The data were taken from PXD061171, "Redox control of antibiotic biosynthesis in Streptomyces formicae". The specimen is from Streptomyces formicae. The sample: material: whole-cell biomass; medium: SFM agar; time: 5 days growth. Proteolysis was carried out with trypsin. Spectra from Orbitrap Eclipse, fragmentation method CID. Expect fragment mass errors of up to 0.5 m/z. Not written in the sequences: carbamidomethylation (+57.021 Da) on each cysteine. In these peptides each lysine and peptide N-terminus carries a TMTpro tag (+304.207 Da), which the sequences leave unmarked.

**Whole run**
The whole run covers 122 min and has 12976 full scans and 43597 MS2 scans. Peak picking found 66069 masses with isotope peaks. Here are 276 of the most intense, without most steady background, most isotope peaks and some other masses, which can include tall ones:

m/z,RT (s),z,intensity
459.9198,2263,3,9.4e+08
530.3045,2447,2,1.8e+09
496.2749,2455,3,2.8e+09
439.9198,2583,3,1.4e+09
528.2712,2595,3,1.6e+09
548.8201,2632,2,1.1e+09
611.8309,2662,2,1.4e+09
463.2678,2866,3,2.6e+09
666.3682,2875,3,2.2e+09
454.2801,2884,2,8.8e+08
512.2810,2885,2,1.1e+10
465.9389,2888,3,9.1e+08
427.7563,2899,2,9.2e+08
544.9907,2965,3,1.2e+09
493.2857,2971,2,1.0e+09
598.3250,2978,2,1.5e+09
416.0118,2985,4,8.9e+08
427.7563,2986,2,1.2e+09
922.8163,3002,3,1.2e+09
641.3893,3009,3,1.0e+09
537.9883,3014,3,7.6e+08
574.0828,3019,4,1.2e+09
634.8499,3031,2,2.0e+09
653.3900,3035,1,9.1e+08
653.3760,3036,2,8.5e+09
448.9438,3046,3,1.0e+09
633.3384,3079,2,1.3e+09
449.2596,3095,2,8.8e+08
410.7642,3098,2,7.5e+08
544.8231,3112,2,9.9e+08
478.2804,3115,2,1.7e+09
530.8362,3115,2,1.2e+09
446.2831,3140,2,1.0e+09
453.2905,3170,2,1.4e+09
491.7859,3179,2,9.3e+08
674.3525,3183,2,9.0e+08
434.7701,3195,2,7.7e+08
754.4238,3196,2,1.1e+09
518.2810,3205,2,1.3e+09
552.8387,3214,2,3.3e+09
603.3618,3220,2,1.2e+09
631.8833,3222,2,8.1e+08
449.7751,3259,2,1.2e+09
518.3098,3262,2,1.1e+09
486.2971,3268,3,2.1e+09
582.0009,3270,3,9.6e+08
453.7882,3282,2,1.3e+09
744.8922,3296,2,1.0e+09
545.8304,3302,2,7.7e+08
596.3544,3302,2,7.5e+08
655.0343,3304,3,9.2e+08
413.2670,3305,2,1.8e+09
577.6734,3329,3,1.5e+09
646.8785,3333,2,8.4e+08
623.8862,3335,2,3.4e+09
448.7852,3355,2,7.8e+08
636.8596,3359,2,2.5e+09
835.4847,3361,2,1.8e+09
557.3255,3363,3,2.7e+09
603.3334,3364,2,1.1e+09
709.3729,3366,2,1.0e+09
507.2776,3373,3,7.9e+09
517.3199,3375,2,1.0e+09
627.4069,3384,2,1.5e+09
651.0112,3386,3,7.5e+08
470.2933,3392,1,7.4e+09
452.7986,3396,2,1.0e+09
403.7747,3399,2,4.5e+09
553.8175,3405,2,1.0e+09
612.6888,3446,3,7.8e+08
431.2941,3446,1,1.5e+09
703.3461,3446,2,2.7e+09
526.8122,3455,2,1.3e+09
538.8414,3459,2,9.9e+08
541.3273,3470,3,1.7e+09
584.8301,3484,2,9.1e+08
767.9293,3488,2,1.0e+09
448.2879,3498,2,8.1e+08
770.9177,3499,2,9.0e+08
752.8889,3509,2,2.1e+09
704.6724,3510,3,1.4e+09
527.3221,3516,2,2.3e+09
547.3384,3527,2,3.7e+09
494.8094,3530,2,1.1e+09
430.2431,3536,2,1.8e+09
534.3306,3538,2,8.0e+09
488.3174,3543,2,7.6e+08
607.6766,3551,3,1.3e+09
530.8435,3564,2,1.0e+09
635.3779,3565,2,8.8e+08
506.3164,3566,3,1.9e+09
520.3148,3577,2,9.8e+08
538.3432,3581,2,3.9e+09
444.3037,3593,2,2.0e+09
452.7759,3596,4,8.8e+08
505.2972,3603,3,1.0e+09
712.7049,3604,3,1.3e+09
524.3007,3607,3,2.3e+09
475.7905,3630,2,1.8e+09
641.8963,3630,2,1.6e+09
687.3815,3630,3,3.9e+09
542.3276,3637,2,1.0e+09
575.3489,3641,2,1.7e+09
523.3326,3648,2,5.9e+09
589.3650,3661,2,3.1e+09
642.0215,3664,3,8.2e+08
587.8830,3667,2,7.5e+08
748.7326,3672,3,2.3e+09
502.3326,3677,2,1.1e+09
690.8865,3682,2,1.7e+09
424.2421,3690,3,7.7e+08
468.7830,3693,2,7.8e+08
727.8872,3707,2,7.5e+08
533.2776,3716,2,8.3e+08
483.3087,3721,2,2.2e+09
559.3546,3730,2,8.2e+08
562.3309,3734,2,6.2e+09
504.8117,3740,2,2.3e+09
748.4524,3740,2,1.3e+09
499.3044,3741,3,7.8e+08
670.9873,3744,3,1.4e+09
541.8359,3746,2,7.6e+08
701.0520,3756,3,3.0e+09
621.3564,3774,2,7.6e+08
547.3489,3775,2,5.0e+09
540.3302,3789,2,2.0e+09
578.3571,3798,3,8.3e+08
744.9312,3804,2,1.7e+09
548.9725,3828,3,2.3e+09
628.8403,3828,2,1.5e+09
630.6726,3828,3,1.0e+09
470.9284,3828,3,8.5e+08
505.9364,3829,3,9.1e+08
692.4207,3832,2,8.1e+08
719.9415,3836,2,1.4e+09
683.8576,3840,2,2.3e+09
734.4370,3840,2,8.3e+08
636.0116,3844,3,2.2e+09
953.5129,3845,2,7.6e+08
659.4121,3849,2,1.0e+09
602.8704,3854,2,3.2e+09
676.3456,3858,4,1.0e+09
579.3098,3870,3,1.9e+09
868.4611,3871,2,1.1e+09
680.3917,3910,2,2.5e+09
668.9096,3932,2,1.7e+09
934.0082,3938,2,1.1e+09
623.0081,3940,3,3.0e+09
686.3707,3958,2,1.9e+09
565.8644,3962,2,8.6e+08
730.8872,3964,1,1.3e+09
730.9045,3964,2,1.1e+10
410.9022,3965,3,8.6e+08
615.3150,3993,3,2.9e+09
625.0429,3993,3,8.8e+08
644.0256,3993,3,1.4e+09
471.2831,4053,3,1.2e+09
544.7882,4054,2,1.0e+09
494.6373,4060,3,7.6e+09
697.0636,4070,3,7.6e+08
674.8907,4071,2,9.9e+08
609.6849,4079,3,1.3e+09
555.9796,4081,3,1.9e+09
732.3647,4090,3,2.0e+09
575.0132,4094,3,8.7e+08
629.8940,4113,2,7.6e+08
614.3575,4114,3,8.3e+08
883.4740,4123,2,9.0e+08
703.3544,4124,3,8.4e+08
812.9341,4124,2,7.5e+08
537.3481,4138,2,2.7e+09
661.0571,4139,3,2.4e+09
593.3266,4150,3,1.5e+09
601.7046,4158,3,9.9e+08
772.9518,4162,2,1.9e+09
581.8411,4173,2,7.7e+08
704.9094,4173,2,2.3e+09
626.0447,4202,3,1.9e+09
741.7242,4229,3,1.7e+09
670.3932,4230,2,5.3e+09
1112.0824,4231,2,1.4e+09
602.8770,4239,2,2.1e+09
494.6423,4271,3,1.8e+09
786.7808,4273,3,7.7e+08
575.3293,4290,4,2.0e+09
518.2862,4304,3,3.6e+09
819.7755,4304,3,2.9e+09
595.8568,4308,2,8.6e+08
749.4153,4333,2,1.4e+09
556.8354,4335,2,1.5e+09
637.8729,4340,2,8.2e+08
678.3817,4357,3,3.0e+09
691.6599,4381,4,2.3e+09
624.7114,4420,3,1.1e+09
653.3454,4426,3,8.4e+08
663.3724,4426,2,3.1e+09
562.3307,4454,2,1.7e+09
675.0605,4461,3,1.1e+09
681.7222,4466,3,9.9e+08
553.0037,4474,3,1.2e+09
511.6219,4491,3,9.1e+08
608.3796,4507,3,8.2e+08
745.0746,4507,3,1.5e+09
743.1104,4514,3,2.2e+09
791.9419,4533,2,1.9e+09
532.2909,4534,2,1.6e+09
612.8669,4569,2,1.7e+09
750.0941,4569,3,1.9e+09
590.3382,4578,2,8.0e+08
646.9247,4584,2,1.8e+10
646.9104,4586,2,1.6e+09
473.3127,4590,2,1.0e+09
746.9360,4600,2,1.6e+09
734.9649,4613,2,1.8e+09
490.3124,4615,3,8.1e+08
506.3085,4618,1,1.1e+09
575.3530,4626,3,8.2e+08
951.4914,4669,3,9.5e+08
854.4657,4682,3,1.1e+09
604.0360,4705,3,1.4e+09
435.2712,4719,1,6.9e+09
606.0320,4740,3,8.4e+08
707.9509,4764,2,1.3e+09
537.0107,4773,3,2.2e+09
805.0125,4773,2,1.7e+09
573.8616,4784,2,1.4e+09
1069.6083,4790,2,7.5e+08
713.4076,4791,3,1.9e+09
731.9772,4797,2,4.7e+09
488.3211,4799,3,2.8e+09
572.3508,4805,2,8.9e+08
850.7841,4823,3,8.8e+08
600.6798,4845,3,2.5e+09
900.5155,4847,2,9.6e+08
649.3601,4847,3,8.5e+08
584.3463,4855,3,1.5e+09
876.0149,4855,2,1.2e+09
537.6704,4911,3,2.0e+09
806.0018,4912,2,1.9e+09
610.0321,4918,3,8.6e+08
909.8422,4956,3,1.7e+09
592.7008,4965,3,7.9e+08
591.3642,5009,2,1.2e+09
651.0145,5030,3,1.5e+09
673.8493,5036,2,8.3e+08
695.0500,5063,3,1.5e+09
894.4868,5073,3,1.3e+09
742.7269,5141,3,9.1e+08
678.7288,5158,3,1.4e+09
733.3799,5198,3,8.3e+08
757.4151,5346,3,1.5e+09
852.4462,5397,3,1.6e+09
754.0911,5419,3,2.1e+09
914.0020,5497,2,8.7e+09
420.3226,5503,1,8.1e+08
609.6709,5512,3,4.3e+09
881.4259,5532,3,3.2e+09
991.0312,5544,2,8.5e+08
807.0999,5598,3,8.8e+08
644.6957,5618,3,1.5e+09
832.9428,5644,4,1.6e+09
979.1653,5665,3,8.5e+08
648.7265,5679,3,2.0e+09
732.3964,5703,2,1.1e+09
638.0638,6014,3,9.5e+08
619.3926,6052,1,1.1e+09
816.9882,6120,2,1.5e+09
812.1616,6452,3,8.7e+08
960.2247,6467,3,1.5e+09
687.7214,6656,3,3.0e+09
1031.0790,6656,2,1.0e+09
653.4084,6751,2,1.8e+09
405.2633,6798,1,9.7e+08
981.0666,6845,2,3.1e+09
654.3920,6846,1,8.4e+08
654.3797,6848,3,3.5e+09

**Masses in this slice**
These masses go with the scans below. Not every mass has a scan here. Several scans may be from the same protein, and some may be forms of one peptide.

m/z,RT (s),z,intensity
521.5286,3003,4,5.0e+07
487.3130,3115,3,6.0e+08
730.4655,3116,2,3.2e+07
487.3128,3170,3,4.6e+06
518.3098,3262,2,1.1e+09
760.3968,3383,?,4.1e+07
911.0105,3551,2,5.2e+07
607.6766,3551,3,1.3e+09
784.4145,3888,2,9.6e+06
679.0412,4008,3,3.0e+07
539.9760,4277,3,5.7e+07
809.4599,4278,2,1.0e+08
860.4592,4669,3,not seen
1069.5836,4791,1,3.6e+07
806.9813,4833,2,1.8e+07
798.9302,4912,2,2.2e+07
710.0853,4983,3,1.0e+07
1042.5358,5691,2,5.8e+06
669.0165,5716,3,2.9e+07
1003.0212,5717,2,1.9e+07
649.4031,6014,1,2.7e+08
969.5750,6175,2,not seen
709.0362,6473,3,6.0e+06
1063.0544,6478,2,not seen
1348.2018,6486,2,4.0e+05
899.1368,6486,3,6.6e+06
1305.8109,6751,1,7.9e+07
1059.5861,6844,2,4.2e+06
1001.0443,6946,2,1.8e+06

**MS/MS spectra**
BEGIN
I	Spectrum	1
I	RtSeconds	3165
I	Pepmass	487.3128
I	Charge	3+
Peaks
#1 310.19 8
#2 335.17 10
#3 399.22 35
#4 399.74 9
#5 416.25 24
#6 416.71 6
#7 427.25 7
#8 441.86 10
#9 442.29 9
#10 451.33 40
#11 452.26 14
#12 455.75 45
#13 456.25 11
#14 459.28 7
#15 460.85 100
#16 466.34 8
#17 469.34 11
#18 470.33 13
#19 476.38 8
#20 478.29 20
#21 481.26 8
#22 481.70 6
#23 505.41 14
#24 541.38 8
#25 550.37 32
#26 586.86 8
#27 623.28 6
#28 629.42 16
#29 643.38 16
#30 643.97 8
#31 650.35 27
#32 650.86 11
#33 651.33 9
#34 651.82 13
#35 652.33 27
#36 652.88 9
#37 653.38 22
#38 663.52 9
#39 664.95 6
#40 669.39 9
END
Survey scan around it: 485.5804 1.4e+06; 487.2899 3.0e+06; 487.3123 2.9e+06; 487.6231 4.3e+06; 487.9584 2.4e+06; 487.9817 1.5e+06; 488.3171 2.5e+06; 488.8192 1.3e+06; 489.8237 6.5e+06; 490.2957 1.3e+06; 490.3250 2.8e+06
Interpretation: HVQQLVK, confident
Peak identities:
b5++: 455.75
y1: 451.33
b4++: 399.22
y2: 550.37
b3-NH3: 652.33
y1 iso1: 452.26
b6++: 505.41
b3++: 335.17
b3: 669.39
y3: 663.52
b1: 442.29
b2: 541.38

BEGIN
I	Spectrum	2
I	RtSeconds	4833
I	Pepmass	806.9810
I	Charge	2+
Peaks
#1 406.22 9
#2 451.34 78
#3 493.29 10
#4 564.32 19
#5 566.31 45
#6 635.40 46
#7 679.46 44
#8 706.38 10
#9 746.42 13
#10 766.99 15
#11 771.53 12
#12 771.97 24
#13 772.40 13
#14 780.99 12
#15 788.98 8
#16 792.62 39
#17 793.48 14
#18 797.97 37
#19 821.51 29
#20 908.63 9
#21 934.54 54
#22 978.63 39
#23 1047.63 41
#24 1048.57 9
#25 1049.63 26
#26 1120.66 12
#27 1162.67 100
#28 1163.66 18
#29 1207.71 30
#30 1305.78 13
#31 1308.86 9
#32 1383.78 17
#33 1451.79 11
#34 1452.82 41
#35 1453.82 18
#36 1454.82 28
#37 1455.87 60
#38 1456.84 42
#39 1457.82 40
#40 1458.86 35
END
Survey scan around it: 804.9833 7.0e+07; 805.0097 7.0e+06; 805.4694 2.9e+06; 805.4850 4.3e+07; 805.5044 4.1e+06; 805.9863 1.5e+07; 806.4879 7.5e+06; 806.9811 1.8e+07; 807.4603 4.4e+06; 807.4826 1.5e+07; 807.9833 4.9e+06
Interpretation: TSAAWLIDK, confident
Peak identities:
b8: 1162.67
y1: 451.34
b6: 934.54
b4: 635.40
y2: 566.31
y3: 679.46
b7: 1047.63
y5: 978.63
y4: 792.62
p-H2O++: 797.97
y8: 1207.71
b5: 821.51
y6: 1049.63
b3: 564.32
b8 iso1: 1163.66
y4 iso1: 793.48
y7: 1120.66
b2: 493.29
b7 iso1: 1048.57
b1: 406.22

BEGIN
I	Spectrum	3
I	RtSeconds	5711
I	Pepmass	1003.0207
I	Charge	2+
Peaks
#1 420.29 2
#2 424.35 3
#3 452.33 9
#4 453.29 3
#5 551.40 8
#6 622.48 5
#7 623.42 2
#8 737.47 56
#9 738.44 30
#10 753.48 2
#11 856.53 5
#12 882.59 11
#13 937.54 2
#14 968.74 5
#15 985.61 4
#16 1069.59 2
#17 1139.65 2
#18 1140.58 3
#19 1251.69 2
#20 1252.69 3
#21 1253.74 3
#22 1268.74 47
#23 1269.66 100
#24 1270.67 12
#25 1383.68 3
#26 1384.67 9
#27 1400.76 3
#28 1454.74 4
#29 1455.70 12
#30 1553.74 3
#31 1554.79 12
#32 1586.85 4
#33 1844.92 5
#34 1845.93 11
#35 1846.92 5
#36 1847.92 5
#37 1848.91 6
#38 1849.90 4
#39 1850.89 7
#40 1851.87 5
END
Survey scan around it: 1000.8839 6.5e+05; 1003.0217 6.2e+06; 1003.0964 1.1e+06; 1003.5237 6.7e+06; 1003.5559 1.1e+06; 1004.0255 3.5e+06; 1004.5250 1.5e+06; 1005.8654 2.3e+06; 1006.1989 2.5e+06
Interpretation: FVADPYAALFGESGTR, confident
Peak identities:
b4: 737.47
y12: 1268.74
b4 iso1: 738.44
b1: 452.33
b2: 551.40
b3: 622.48
y14: 1454.74
y13: 1383.68
b9: 1252.69
y15: 1553.74
b1 iso1: 453.29
a1: 424.35
y7: 753.48
y12-NH3: 1251.69
y9: 937.54
b8: 1139.65
b3 iso1: 623.42
y4: 420.29

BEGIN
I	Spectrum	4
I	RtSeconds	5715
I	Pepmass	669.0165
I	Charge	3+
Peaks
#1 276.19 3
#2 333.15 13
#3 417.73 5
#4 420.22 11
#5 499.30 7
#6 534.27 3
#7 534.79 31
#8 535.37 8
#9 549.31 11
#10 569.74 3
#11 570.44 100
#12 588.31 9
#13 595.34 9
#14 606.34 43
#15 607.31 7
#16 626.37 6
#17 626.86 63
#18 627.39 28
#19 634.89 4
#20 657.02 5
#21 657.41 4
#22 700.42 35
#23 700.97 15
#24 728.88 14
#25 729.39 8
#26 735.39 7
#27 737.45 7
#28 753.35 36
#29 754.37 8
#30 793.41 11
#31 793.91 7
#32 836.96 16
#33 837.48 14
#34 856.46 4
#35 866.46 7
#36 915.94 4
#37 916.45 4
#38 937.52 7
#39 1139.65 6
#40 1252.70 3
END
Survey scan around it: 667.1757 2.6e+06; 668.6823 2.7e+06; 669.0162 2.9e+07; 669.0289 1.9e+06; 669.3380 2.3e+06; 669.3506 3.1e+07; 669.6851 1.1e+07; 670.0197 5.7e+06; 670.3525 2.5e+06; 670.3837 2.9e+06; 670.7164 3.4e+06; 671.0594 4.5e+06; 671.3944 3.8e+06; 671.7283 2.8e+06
Same neutral mass as scan 3, at another charge and at about the same time. Shared peaks include scan 3's b4, b8, b9, y4, y7 and y9.
Interpretation: FVADPYAALFGESGTR, confident
Peak identities:
b8++: 570.44
b9++: 626.86
y6: 606.34
y7: 753.35
b10++: 700.42
b7++: 534.79
b13++: 836.96
b11++: 728.88
y3: 333.15
b12++: 793.41
y5: 549.31
y4: 420.22
y6-H2O: 588.31
y7 iso1: 754.37
y8: 866.46
b6++: 499.30
y6 iso1: 607.31
y7-H2O: 735.39
y9: 937.52
b4: 737.45
b8: 1139.65
b5++: 417.73
b14-H2O++: 856.46
b15++: 915.94
y12++: 634.89
b9: 1252.70
y2: 276.19

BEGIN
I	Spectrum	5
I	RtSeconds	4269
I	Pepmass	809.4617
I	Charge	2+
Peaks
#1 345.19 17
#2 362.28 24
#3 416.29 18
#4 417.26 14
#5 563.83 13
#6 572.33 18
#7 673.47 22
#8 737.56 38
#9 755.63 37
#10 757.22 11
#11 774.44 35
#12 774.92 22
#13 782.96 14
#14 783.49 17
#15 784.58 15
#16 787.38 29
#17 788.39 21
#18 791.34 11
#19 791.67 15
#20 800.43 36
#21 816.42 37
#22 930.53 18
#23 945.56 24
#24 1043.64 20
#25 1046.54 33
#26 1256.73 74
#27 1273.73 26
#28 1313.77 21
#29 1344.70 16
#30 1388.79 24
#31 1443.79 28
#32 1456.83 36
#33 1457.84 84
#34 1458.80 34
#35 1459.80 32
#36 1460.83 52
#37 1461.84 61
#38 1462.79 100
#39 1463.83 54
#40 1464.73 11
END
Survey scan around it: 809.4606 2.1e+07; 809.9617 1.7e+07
Interpretation: GPLTEGALTEAVR, confident
Peak identities:
y12: 1256.73
y8: 816.42
p-H2O++: 800.43
y10: 1046.54
b12: 1443.79
b10: 1273.73
y9: 945.56
b1: 362.28
b4: 673.47
b8: 1043.64
b7: 930.53
b3: 572.33
y3: 345.19
b11: 1344.70

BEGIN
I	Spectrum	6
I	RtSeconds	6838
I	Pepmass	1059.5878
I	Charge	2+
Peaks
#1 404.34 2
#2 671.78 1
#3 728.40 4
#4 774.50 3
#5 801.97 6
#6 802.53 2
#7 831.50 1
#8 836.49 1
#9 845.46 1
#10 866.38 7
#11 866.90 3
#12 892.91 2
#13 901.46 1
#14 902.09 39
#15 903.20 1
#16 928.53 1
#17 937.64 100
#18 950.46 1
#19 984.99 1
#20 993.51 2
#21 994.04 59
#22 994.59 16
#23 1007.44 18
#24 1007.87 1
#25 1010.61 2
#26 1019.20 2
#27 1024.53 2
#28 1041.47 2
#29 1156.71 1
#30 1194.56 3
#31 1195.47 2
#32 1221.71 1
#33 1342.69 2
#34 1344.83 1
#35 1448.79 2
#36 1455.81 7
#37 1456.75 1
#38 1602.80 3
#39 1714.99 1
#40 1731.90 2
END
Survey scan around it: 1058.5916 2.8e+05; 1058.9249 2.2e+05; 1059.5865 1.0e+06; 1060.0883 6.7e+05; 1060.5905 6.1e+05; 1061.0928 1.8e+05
Interpretation: VEIQGPLDDALFEAALL, fairly confident
Peak identities:
b11: 1455.81
b12: 1602.80
b4: 774.50
b7: 1041.47
b10: 1342.69
b13: 1731.90
b5: 831.50
b11 iso1: 1456.75
b6: 928.53

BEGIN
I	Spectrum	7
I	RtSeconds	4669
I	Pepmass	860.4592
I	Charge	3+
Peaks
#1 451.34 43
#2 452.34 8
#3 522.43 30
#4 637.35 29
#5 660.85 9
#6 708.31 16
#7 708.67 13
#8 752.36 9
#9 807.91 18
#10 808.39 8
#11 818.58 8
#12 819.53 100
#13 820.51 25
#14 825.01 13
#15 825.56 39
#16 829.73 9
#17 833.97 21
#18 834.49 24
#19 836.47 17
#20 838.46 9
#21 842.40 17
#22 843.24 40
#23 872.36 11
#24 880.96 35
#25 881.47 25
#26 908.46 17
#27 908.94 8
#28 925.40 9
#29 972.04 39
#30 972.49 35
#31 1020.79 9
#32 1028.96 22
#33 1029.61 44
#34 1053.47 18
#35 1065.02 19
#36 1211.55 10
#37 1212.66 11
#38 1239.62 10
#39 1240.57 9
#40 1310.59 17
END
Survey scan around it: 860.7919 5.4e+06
Interpretation: DANLTPPQSWSELQADAK, fairly confident
Peak identities:
b5: 819.53
b16++: 1029.61
y1: 451.34
b15++: 972.04
y13++: 880.96
y2: 522.43
y3: 637.35
b5 iso1: 820.51
b17++: 1065.02
y5: 836.47
y4 or b10++: 708.31
b16-H2O++: 1020.79
y1 iso1: 452.34
y5-H2O: 818.58

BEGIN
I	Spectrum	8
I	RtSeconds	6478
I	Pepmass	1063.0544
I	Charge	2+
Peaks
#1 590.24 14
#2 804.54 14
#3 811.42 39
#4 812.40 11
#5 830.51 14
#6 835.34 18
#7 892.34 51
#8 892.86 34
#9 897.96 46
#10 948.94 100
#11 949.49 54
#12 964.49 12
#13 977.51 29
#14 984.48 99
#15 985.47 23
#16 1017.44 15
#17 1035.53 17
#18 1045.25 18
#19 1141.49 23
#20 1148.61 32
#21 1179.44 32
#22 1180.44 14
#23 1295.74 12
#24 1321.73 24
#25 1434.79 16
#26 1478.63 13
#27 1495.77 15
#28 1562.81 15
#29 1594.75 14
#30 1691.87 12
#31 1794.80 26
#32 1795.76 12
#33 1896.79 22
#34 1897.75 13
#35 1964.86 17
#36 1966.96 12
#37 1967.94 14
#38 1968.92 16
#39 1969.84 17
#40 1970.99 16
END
Interpretation: EEQLCAIFAEVLGADR, confident
Peak identities:
b7: 1148.61
y9: 977.51
y12: 1321.73
b6: 1035.53
y13: 1434.79
b6-H2O: 1017.44
b10: 1495.77
y14: 1562.81
b4: 804.54
b11: 1594.75
y8: 830.51
y15: 1691.87
b8: 1295.74
b5: 964.49

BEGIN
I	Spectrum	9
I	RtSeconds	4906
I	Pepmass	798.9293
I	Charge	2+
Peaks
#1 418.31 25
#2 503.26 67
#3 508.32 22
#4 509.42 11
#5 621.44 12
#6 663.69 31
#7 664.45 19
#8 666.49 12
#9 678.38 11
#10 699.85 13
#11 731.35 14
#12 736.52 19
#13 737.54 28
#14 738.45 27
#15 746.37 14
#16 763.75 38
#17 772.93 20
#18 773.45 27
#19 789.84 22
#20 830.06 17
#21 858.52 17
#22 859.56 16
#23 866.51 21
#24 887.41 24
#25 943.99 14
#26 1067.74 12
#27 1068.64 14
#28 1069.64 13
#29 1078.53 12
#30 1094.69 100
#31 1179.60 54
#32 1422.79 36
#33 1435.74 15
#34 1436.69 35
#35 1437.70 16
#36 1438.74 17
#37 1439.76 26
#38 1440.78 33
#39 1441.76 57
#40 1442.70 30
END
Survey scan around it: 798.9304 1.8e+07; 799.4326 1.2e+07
Interpretation: LTFAELDAAADR, confident
Peak identities:
b7: 1094.69
y5: 503.26
y11: 1179.60
b11: 1422.79
b4: 737.54
b1: 418.31
p-H2O++: 789.84
b5: 866.51
y7: 731.35
b3: 666.49
y10: 1078.53

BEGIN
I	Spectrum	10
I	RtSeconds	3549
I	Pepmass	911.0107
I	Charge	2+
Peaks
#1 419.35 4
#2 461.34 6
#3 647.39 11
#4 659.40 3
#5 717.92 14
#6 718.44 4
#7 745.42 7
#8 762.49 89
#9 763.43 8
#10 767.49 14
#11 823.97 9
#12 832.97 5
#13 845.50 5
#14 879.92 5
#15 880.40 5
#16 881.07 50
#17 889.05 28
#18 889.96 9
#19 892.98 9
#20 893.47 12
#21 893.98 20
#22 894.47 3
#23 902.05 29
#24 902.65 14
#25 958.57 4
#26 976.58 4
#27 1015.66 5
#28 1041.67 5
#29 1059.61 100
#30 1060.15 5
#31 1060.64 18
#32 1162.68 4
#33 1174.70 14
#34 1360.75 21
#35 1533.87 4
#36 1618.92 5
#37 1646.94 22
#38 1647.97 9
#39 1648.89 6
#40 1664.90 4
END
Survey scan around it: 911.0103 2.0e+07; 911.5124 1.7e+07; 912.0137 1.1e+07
Interpretation: RGEDTISVTGNVLR, confident
Peak identities:
y10: 1059.61
b4: 762.49
p-H2O++: 902.05
b13: 1646.94
y13: 1360.75
b11++: 717.92
y11: 1174.70
b12++: 767.49
b3: 647.39
b13++: 823.97
b13 iso1: 1647.97
b4 iso1: 763.43
b4-NH3: 745.42
b1: 461.34
a13: 1618.92
y10-H2O: 1041.67
b8: 1162.68
b12: 1533.87
b6: 976.58
y6: 659.40

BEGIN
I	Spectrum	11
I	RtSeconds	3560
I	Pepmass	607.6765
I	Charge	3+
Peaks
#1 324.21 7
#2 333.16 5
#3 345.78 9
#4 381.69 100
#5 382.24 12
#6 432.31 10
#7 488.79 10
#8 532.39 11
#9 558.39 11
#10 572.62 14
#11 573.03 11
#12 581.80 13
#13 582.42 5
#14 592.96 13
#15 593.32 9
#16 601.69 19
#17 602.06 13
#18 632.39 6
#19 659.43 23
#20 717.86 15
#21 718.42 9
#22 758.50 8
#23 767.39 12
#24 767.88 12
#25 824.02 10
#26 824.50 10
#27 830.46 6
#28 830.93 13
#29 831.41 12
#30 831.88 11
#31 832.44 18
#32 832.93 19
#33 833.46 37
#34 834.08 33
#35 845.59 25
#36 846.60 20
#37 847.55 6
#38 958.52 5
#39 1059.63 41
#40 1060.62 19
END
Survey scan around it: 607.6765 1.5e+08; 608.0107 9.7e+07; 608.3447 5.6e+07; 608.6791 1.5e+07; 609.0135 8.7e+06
Same neutral mass as scan 10, in a different charge state and at about the same time. Shared peaks include that scan's b11++, b12++, b13++, y6 and y10.
Interpretation: RGEDTISVTGNVLR, confident
Peak identities:
b4++: 381.69
y10: 1059.63
y8: 845.59
y6: 659.43
y10 iso1: 1060.62
b11++: 717.86
b8++: 581.80
p-H2O+++: 602.06
b12++: 767.88
y5: 558.39
b7++: 532.39
b8-H2O++: 573.03
b5++: 432.31
b6++: 488.79
b13++: 824.02
y7: 758.50
b3++: 324.21
b9++: 632.39

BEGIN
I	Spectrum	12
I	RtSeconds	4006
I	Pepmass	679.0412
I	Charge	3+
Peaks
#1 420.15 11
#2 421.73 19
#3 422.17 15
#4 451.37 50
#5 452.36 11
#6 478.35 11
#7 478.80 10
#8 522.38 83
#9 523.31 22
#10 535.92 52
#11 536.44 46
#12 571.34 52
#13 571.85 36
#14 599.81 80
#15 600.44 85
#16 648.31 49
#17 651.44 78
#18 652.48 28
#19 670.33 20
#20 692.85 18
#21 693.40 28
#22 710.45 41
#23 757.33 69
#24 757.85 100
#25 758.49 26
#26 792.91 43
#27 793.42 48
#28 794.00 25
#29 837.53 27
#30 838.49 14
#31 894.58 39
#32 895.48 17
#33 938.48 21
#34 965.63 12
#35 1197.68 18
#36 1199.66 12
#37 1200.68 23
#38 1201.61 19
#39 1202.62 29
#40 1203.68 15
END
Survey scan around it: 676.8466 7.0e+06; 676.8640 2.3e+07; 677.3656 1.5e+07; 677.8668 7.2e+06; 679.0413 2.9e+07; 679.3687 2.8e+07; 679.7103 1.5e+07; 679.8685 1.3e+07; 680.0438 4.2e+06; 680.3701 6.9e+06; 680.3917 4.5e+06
Interpretation: TVHEALDAGWEAK, confident
Peak identities:
b11++: 757.85
y2: 522.38
b9++: 599.81
y3: 651.44
b7++: 535.92
b8++: 571.34
y1: 451.37
b12++: 792.91
y5: 894.58
y3 iso1: 652.48
y4: 837.53
y2 iso1: 523.31
b5++: 421.73
b10++: 692.85
y5 iso1: 895.48
y4 iso1: 838.49
y6: 965.63
b6++: 478.35
y1 iso1: 452.36

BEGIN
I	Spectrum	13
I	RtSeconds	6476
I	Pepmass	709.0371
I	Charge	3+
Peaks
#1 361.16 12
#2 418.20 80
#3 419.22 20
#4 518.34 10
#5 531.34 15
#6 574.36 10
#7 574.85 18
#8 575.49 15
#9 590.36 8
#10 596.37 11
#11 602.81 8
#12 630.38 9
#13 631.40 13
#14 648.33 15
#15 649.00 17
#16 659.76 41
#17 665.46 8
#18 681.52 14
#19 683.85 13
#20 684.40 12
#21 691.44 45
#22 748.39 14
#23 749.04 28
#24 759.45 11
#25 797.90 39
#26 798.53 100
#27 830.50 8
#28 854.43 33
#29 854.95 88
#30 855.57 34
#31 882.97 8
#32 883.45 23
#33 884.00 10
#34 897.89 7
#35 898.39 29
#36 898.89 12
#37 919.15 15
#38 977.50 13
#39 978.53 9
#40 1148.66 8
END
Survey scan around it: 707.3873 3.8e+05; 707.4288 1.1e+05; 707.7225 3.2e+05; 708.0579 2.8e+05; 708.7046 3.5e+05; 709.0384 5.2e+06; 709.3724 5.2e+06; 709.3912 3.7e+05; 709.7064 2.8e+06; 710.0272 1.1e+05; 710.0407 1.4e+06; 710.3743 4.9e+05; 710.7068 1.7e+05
Same neutral mass as scan 8, in a different charge state and at about the same time. The peaks in common include scan 8's b7, y8 and y9.
Interpretation: EEQLCAIFAEVLGADR, confident
Peak identities:
y4: 418.20
b3: 691.44
b11++: 797.90
b12++: 854.43
b13++: 883.45
y4 iso1: 419.22
b7++: 574.85
b8++: 648.33
y5: 531.34
b10++: 748.39
y9: 977.50
b9++: 683.85
y3: 361.16
y7: 759.45
b6++: 518.34
y9 iso1: 978.53
y6: 630.38
y8: 830.50
b7: 1148.66

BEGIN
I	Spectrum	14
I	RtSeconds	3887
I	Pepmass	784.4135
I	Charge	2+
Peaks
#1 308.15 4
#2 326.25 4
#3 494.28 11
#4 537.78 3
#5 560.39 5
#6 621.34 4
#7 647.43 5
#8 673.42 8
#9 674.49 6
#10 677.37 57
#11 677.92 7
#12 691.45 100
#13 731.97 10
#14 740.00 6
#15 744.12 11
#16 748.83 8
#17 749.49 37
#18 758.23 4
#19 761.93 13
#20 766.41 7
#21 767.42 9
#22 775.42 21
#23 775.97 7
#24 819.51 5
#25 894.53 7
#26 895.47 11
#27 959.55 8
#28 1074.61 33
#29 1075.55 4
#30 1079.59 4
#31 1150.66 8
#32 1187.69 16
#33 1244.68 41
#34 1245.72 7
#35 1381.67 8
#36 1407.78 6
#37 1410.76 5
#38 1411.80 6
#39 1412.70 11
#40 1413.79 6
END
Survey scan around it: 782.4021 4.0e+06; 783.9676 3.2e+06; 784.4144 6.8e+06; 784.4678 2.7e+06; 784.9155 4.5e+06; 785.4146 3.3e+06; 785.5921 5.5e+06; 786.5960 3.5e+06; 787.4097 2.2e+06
Interpretation: GVCQPLDLGHPA, confident
Peak identities:
b10++: 691.45
b9: 1244.68
b4: 749.49
b7: 1074.61
p-H2O++: 775.42
b8: 1187.69
y5: 494.28
b10: 1381.67
b6: 959.55
b9 iso1: 1245.72
b11++: 740.00
y8: 819.51
b7 iso1: 1075.55
b3: 621.34

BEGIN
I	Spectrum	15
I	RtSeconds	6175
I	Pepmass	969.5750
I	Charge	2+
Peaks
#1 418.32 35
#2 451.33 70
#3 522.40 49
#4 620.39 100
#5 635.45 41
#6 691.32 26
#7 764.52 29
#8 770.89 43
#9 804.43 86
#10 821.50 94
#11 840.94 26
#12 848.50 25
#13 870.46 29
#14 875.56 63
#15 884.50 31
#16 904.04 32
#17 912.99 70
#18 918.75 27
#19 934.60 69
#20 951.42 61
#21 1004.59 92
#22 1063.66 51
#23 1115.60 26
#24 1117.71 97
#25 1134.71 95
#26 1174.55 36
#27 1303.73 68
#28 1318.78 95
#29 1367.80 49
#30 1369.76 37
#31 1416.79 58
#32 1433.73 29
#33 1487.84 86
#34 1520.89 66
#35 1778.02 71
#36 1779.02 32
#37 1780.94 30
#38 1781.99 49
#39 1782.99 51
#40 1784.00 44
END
Interpretation: ISDALAELGELAK, confident
Peak identities:
b3: 620.39
b8: 1117.71
y8: 1134.71
y10: 1318.78
y5: 821.50
b7: 1004.59
b12: 1487.84
b5: 804.43
y1: 451.33
y6: 934.60
b10: 1303.73
y12: 1520.89
b6: 875.56
b11: 1416.79
y7: 1063.66
y2: 522.40
y3: 635.45
b9: 1174.55
b1: 418.32
y11: 1433.73
y4: 764.52
b4: 691.32

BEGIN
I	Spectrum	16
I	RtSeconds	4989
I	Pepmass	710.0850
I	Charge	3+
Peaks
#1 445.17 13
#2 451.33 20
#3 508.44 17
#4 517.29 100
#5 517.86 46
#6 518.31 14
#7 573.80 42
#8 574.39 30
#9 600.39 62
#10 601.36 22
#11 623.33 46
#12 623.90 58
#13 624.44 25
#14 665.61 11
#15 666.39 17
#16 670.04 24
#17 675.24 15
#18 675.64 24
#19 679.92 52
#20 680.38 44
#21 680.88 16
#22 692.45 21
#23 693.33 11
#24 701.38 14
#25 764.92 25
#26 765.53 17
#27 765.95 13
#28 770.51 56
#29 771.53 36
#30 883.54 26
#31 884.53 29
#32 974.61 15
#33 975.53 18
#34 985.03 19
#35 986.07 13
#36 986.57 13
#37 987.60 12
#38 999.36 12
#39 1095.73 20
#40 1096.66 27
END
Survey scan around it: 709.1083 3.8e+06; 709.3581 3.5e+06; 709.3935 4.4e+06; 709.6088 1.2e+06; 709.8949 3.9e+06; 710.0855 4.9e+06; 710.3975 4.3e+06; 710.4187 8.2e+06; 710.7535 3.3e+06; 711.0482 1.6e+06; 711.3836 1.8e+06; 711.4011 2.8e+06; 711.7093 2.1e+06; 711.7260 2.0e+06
Interpretation: RVTGAEDIVLGLPLTNR, fairly confident
Peak identities:
b7++: 517.29
y5: 600.39
y7: 770.51
b10++: 679.92
b9++: 623.33
b8++: 573.80
y7 iso1: 771.53
y8: 883.54
b12++: 764.92
y5 iso1: 601.36
y10: 1095.73
b4-NH3: 701.38

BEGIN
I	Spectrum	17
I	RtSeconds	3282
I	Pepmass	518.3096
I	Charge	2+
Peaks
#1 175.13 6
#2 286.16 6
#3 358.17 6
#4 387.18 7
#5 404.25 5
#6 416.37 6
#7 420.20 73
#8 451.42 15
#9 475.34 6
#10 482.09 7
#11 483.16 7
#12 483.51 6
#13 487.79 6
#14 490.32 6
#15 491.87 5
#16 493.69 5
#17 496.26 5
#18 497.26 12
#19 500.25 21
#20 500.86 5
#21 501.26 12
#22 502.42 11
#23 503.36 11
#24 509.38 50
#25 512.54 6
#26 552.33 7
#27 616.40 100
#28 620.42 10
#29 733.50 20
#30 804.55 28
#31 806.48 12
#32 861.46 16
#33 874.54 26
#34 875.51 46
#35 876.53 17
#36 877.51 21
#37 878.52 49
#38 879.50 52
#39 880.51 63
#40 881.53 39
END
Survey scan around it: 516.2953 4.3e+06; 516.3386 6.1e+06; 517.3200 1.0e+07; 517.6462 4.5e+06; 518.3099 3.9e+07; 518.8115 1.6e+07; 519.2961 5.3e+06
Interpretation: DISLAGR, confident
Peak identities:
y6: 616.40
b1: 420.20
p-H2O++: 509.38
b5: 804.55
b4: 733.50
b6: 861.46
y5: 503.36
b3: 620.42
y4: 416.37
y1: 175.13
y3-NH3: 286.16

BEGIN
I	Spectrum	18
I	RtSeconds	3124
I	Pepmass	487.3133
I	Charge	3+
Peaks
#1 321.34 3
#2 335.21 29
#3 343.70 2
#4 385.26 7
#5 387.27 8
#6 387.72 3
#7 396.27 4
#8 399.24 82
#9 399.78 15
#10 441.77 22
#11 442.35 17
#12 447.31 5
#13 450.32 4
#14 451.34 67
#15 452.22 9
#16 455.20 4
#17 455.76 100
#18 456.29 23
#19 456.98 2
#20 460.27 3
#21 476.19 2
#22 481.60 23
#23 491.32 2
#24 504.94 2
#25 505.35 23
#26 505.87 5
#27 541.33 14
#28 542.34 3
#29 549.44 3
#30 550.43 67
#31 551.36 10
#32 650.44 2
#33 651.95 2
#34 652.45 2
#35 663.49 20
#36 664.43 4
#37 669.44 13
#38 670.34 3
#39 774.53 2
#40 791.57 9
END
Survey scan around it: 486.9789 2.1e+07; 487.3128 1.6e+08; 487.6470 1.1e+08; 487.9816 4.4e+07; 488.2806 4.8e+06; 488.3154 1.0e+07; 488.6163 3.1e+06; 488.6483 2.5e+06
The same precursor as scan 1. Shared peaks include scan 1's b3, b3++, b4++, b5++, b6++, y1, y2 and y3.
Interpretation: HVQQLVK, confident
Peak identities:
b5++: 455.76
b4++: 399.24
y1: 451.34
y2: 550.43
b3++: 335.21
b6++: 505.35
p-H2O+++: 481.60
y3: 663.49
b1: 442.35
b2: 541.33
b3: 669.44
y2 iso1: 551.36
y1 iso1: 452.22
y4: 791.57
y4++: 396.27
y3 iso1: 664.43
y5++: 460.27
b3 iso1: 670.34
b2 iso1: 542.34

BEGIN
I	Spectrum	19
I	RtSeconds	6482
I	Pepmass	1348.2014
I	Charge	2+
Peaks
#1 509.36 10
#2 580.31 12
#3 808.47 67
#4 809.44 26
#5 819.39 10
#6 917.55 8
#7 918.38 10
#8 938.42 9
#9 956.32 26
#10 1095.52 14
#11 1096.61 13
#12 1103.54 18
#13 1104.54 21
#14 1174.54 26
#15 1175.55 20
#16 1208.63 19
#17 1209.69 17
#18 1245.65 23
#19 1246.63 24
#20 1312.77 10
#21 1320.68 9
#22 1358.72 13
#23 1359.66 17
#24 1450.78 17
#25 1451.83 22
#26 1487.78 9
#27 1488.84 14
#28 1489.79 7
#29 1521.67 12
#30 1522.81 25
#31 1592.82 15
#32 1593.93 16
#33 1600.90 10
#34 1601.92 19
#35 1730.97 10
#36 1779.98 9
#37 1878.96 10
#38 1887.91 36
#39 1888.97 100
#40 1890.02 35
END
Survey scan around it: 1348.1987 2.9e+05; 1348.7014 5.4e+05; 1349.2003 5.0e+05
Interpretation: GFALDGTELELAAGEVWTDAVAR, fairly confident
Peak identities:
b5: 808.47
y18: 1887.91
y11: 1174.54
b5 iso1: 809.44
y12: 1245.65
y11 iso1: 1175.55
b9: 1208.63
y10: 1103.54
b11: 1450.78
b9 iso1: 1209.69
b13 iso1: 1593.93
b13: 1592.82
b8: 1095.52
y13: 1358.72
b12: 1521.67
b3: 580.31
y15: 1600.90
b2: 509.36
y14: 1487.78
a7: 938.42
b10-NH3: 1320.68
y8: 917.55

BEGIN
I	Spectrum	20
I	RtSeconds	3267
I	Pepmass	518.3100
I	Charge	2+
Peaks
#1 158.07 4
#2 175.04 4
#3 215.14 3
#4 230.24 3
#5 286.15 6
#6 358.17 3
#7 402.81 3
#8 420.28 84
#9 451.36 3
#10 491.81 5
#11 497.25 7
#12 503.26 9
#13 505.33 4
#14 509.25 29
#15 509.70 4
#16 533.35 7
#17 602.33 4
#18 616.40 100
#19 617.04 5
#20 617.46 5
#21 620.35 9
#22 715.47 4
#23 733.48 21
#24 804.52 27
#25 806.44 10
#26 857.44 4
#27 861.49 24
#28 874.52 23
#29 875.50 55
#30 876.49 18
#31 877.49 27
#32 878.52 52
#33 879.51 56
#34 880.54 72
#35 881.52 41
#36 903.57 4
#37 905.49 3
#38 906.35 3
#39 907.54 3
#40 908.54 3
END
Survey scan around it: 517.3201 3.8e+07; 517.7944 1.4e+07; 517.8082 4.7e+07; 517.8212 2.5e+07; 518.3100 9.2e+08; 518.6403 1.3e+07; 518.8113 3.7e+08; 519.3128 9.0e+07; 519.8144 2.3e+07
The same precursor as scan 17 and at about the same time. The peaks in common include scan 17's b1, b3, b4, b5, b6, y1, y5 and y6.
Interpretation: DISLAGR, confident
Peak identities:
y6: 616.40
b1: 420.28
p-H2O++: 509.25
b5: 804.52
b6: 861.49
b4: 733.48
y5: 503.26
b3: 620.35
b2: 533.35
y3-NH3: 286.15
y1: 175.04
a2: 505.33
y1-NH3: 158.07
b3-H2O: 602.33
b4-H2O: 715.47
y2-NH3: 215.14

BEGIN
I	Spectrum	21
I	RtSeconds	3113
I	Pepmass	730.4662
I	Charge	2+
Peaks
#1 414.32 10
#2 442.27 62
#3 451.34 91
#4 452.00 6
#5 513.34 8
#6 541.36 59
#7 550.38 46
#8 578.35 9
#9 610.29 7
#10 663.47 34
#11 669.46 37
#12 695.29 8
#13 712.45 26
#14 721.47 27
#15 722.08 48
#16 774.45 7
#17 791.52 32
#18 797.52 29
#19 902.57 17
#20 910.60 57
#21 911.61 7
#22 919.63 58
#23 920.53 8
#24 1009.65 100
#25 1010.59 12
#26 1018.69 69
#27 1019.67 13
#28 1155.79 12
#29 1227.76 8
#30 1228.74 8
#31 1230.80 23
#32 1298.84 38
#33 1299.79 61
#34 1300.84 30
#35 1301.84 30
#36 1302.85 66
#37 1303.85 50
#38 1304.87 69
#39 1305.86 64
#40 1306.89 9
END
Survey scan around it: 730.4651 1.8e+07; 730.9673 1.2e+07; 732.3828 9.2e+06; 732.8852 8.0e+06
The same neutral mass as scan 18, in a different charge state and at about the same time. The peaks in common include that scan's b1, b2, b3, y1, y2, y3 and y4.
Interpretation: HVQQLVK, confident
Peak identities:
b6: 1009.65
y1: 451.34
y6: 1018.69
b1: 442.27
b2: 541.36
y5: 919.63
b5: 910.60
y2: 550.38
b3: 669.46
y3: 663.47
y4: 791.52
b4: 797.52
p-H2O++: 721.47
y5-NH3: 902.57
y6 iso1: 1019.67
b6 iso1: 1010.59
a1: 414.32
y5 iso1: 920.53
a2: 513.34
y4-NH3: 774.45
b5 iso1: 911.61

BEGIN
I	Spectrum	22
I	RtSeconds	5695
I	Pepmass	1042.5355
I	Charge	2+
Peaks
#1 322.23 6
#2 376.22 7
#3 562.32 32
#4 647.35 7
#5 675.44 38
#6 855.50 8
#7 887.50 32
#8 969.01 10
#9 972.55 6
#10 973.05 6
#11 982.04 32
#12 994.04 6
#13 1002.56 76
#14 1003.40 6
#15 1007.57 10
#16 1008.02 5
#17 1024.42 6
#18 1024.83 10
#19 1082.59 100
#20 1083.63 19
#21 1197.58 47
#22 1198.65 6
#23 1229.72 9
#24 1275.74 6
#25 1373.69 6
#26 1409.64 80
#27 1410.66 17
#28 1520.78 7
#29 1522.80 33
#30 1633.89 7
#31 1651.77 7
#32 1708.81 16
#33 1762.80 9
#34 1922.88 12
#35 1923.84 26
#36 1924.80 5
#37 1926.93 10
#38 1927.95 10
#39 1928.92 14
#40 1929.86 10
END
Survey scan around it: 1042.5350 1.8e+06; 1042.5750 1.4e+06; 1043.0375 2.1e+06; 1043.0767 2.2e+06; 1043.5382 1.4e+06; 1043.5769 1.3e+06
Interpretation: AGELPDDGGISGFLEFR, confident
Peak identities:
y10: 1082.59
y13: 1409.64
b7: 1002.56
y11: 1197.58
b4: 675.44
y14: 1522.80
b3: 562.32
b6: 887.50
y10 iso1: 1083.63
y13 iso1: 1410.66
y16: 1708.81
y9-H2O: 1007.57
b15: 1762.80
b10: 1229.72
y7: 855.50
b13: 1520.78
y15: 1651.77
b14: 1633.89
b1: 376.22
a4: 647.35
y11 iso1: 1198.65
b12: 1373.69
y2: 322.23
b7 iso1: 1003.40

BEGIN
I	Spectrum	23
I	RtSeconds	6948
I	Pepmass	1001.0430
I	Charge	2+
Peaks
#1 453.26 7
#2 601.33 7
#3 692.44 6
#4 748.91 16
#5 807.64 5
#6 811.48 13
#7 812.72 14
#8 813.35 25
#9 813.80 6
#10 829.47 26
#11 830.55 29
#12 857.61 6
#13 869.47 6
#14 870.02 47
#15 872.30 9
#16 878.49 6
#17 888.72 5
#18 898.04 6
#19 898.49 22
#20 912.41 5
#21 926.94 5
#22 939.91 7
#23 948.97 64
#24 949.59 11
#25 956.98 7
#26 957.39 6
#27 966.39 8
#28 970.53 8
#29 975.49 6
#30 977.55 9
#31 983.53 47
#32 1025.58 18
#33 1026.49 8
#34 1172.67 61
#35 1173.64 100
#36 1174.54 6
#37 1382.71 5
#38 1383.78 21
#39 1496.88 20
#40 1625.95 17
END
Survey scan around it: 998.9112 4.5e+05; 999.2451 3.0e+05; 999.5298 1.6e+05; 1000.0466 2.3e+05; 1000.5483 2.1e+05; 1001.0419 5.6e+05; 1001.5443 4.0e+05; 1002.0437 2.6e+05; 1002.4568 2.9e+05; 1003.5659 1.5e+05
Interpretation: DYLTDLFPILELGTS, fairly confident
Peak identities:
b7: 1172.67
y8: 829.47
b6: 1025.58
y8-H2O: 811.48
b6 iso1: 1026.49
y6-H2O: 601.33
b9: 1382.71
b5: 912.41

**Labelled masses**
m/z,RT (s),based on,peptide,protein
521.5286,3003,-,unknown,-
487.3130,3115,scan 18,HVQQLVK,Isocitrate dehydrogenase [NADP] (A0A291Q3V9)
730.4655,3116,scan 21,HVQQLVK,Isocitrate dehydrogenase [NADP] (A0A291Q3V9)
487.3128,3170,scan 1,HVQQLVK,Isocitrate dehydrogenase [NADP] (A0A291Q3V9)
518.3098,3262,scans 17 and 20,DISLAGR,Isocitrate dehydrogenase [NADP] (A0A291Q3V9)
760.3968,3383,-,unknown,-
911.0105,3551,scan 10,RGEDTISVTGNVLR,Isocitrate dehydrogenase [NADP] (A0A291Q3V9)
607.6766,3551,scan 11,RGEDTISVTGNVLR,Isocitrate dehydrogenase [NADP] (A0A291Q3V9)
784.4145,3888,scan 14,GVCQPLDLGHPA,Siderophore biosynthesis non-ribosomal peptide synthetase modules (A0A291Q9R1)
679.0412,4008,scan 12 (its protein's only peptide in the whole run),TVHEALDAGWEAK,DUF3046 domain-containing protein (A0A291QHJ1) (rests on one peptide)
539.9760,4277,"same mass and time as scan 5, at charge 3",GPLTEGALTEAVR,Siderophore biosynthesis non-ribosomal peptide synthetase modules (A0A291Q9R1)
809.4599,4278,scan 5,GPLTEGALTEAVR,Siderophore biosynthesis non-ribosomal peptide synthetase modules (A0A291Q9R1)
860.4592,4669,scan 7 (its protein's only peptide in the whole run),DANLTPPQSWSELQADAK,Putative secreted solute-binding protein (A0A291QB37) (rests on one peptide)
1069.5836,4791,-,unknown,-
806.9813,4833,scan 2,TSAAWLIDK,murB
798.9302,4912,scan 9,LTFAELDAAADR,Siderophore biosynthesis non-ribosomal peptide synthetase modules (A0A291Q9R1)
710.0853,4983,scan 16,RVTGAEDIVLGLPLTNR,Siderophore biosynthesis non-ribosomal peptide synthetase modules (A0A291Q9R1)
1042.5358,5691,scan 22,AGELPDDGGISGFLEFR,Siderophore biosynthesis non-ribosomal peptide synthetase modules (A0A291Q9R1)
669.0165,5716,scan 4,FVADPYAALFGESGTR,Siderophore biosynthesis non-ribosomal peptide synthetase modules (A0A291Q9R1)
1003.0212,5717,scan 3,FVADPYAALFGESGTR,Siderophore biosynthesis non-ribosomal peptide synthetase modules (A0A291Q9R1)
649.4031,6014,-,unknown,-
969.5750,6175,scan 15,ISDALAELGELAK,Isocitrate dehydrogenase [NADP] (A0A291Q3V9)
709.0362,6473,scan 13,EEQLCAIFAEVLGADR,Siderophore biosynthesis non-ribosomal peptide synthetase modules (A0A291Q9R1)
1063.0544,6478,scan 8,EEQLCAIFAEVLGADR,Siderophore biosynthesis non-ribosomal peptide synthetase modules (A0A291Q9R1)
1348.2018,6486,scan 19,GFALDGTELELAAGEVWTDAVAR,murB
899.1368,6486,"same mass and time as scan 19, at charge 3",GFALDGTELELAAGEVWTDAVAR,murB
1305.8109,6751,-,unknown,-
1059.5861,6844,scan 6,VEIQGPLDDALFEAALL,Siderophore biosynthesis non-ribosomal peptide synthetase modules (A0A291Q9R1)
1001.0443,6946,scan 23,DYLTDLFPILELGTS,Isocitrate dehydrogenase [NADP] (A0A291Q3V9)

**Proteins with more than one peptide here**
- Scans 1, 10, 11, 15, 17, 18, 20, 21 and 23: 5 peptides of Isocitrate dehydrogenase [NADP] (KY5_1371c, A0A291Q3V9). These scans cover residues 41-47, 62-74, 532-560 and 587-593 of its 739 residues.
- Scans 2 and 19: 2 peptides of UDP-N-acetylenolpyruvoylglucosamine reductase (murB, A0A291QDK7). These scans cover residues 74-96 and 280-288 of its 351 residues.
- Scans 3, 4, 5, 6, 8, 9, 13, 14, 16 and 22: 8 peptides of Siderophore biosynthesis non-ribosomal peptide synthetase modules (KY5_3423, A0A291Q9R1). These scans cover residues 36-52, 269-285, 490-501, 538-549, 1172-1184, 1469-1485, 1923-1938 and 2073-2088 of its 2423 residues.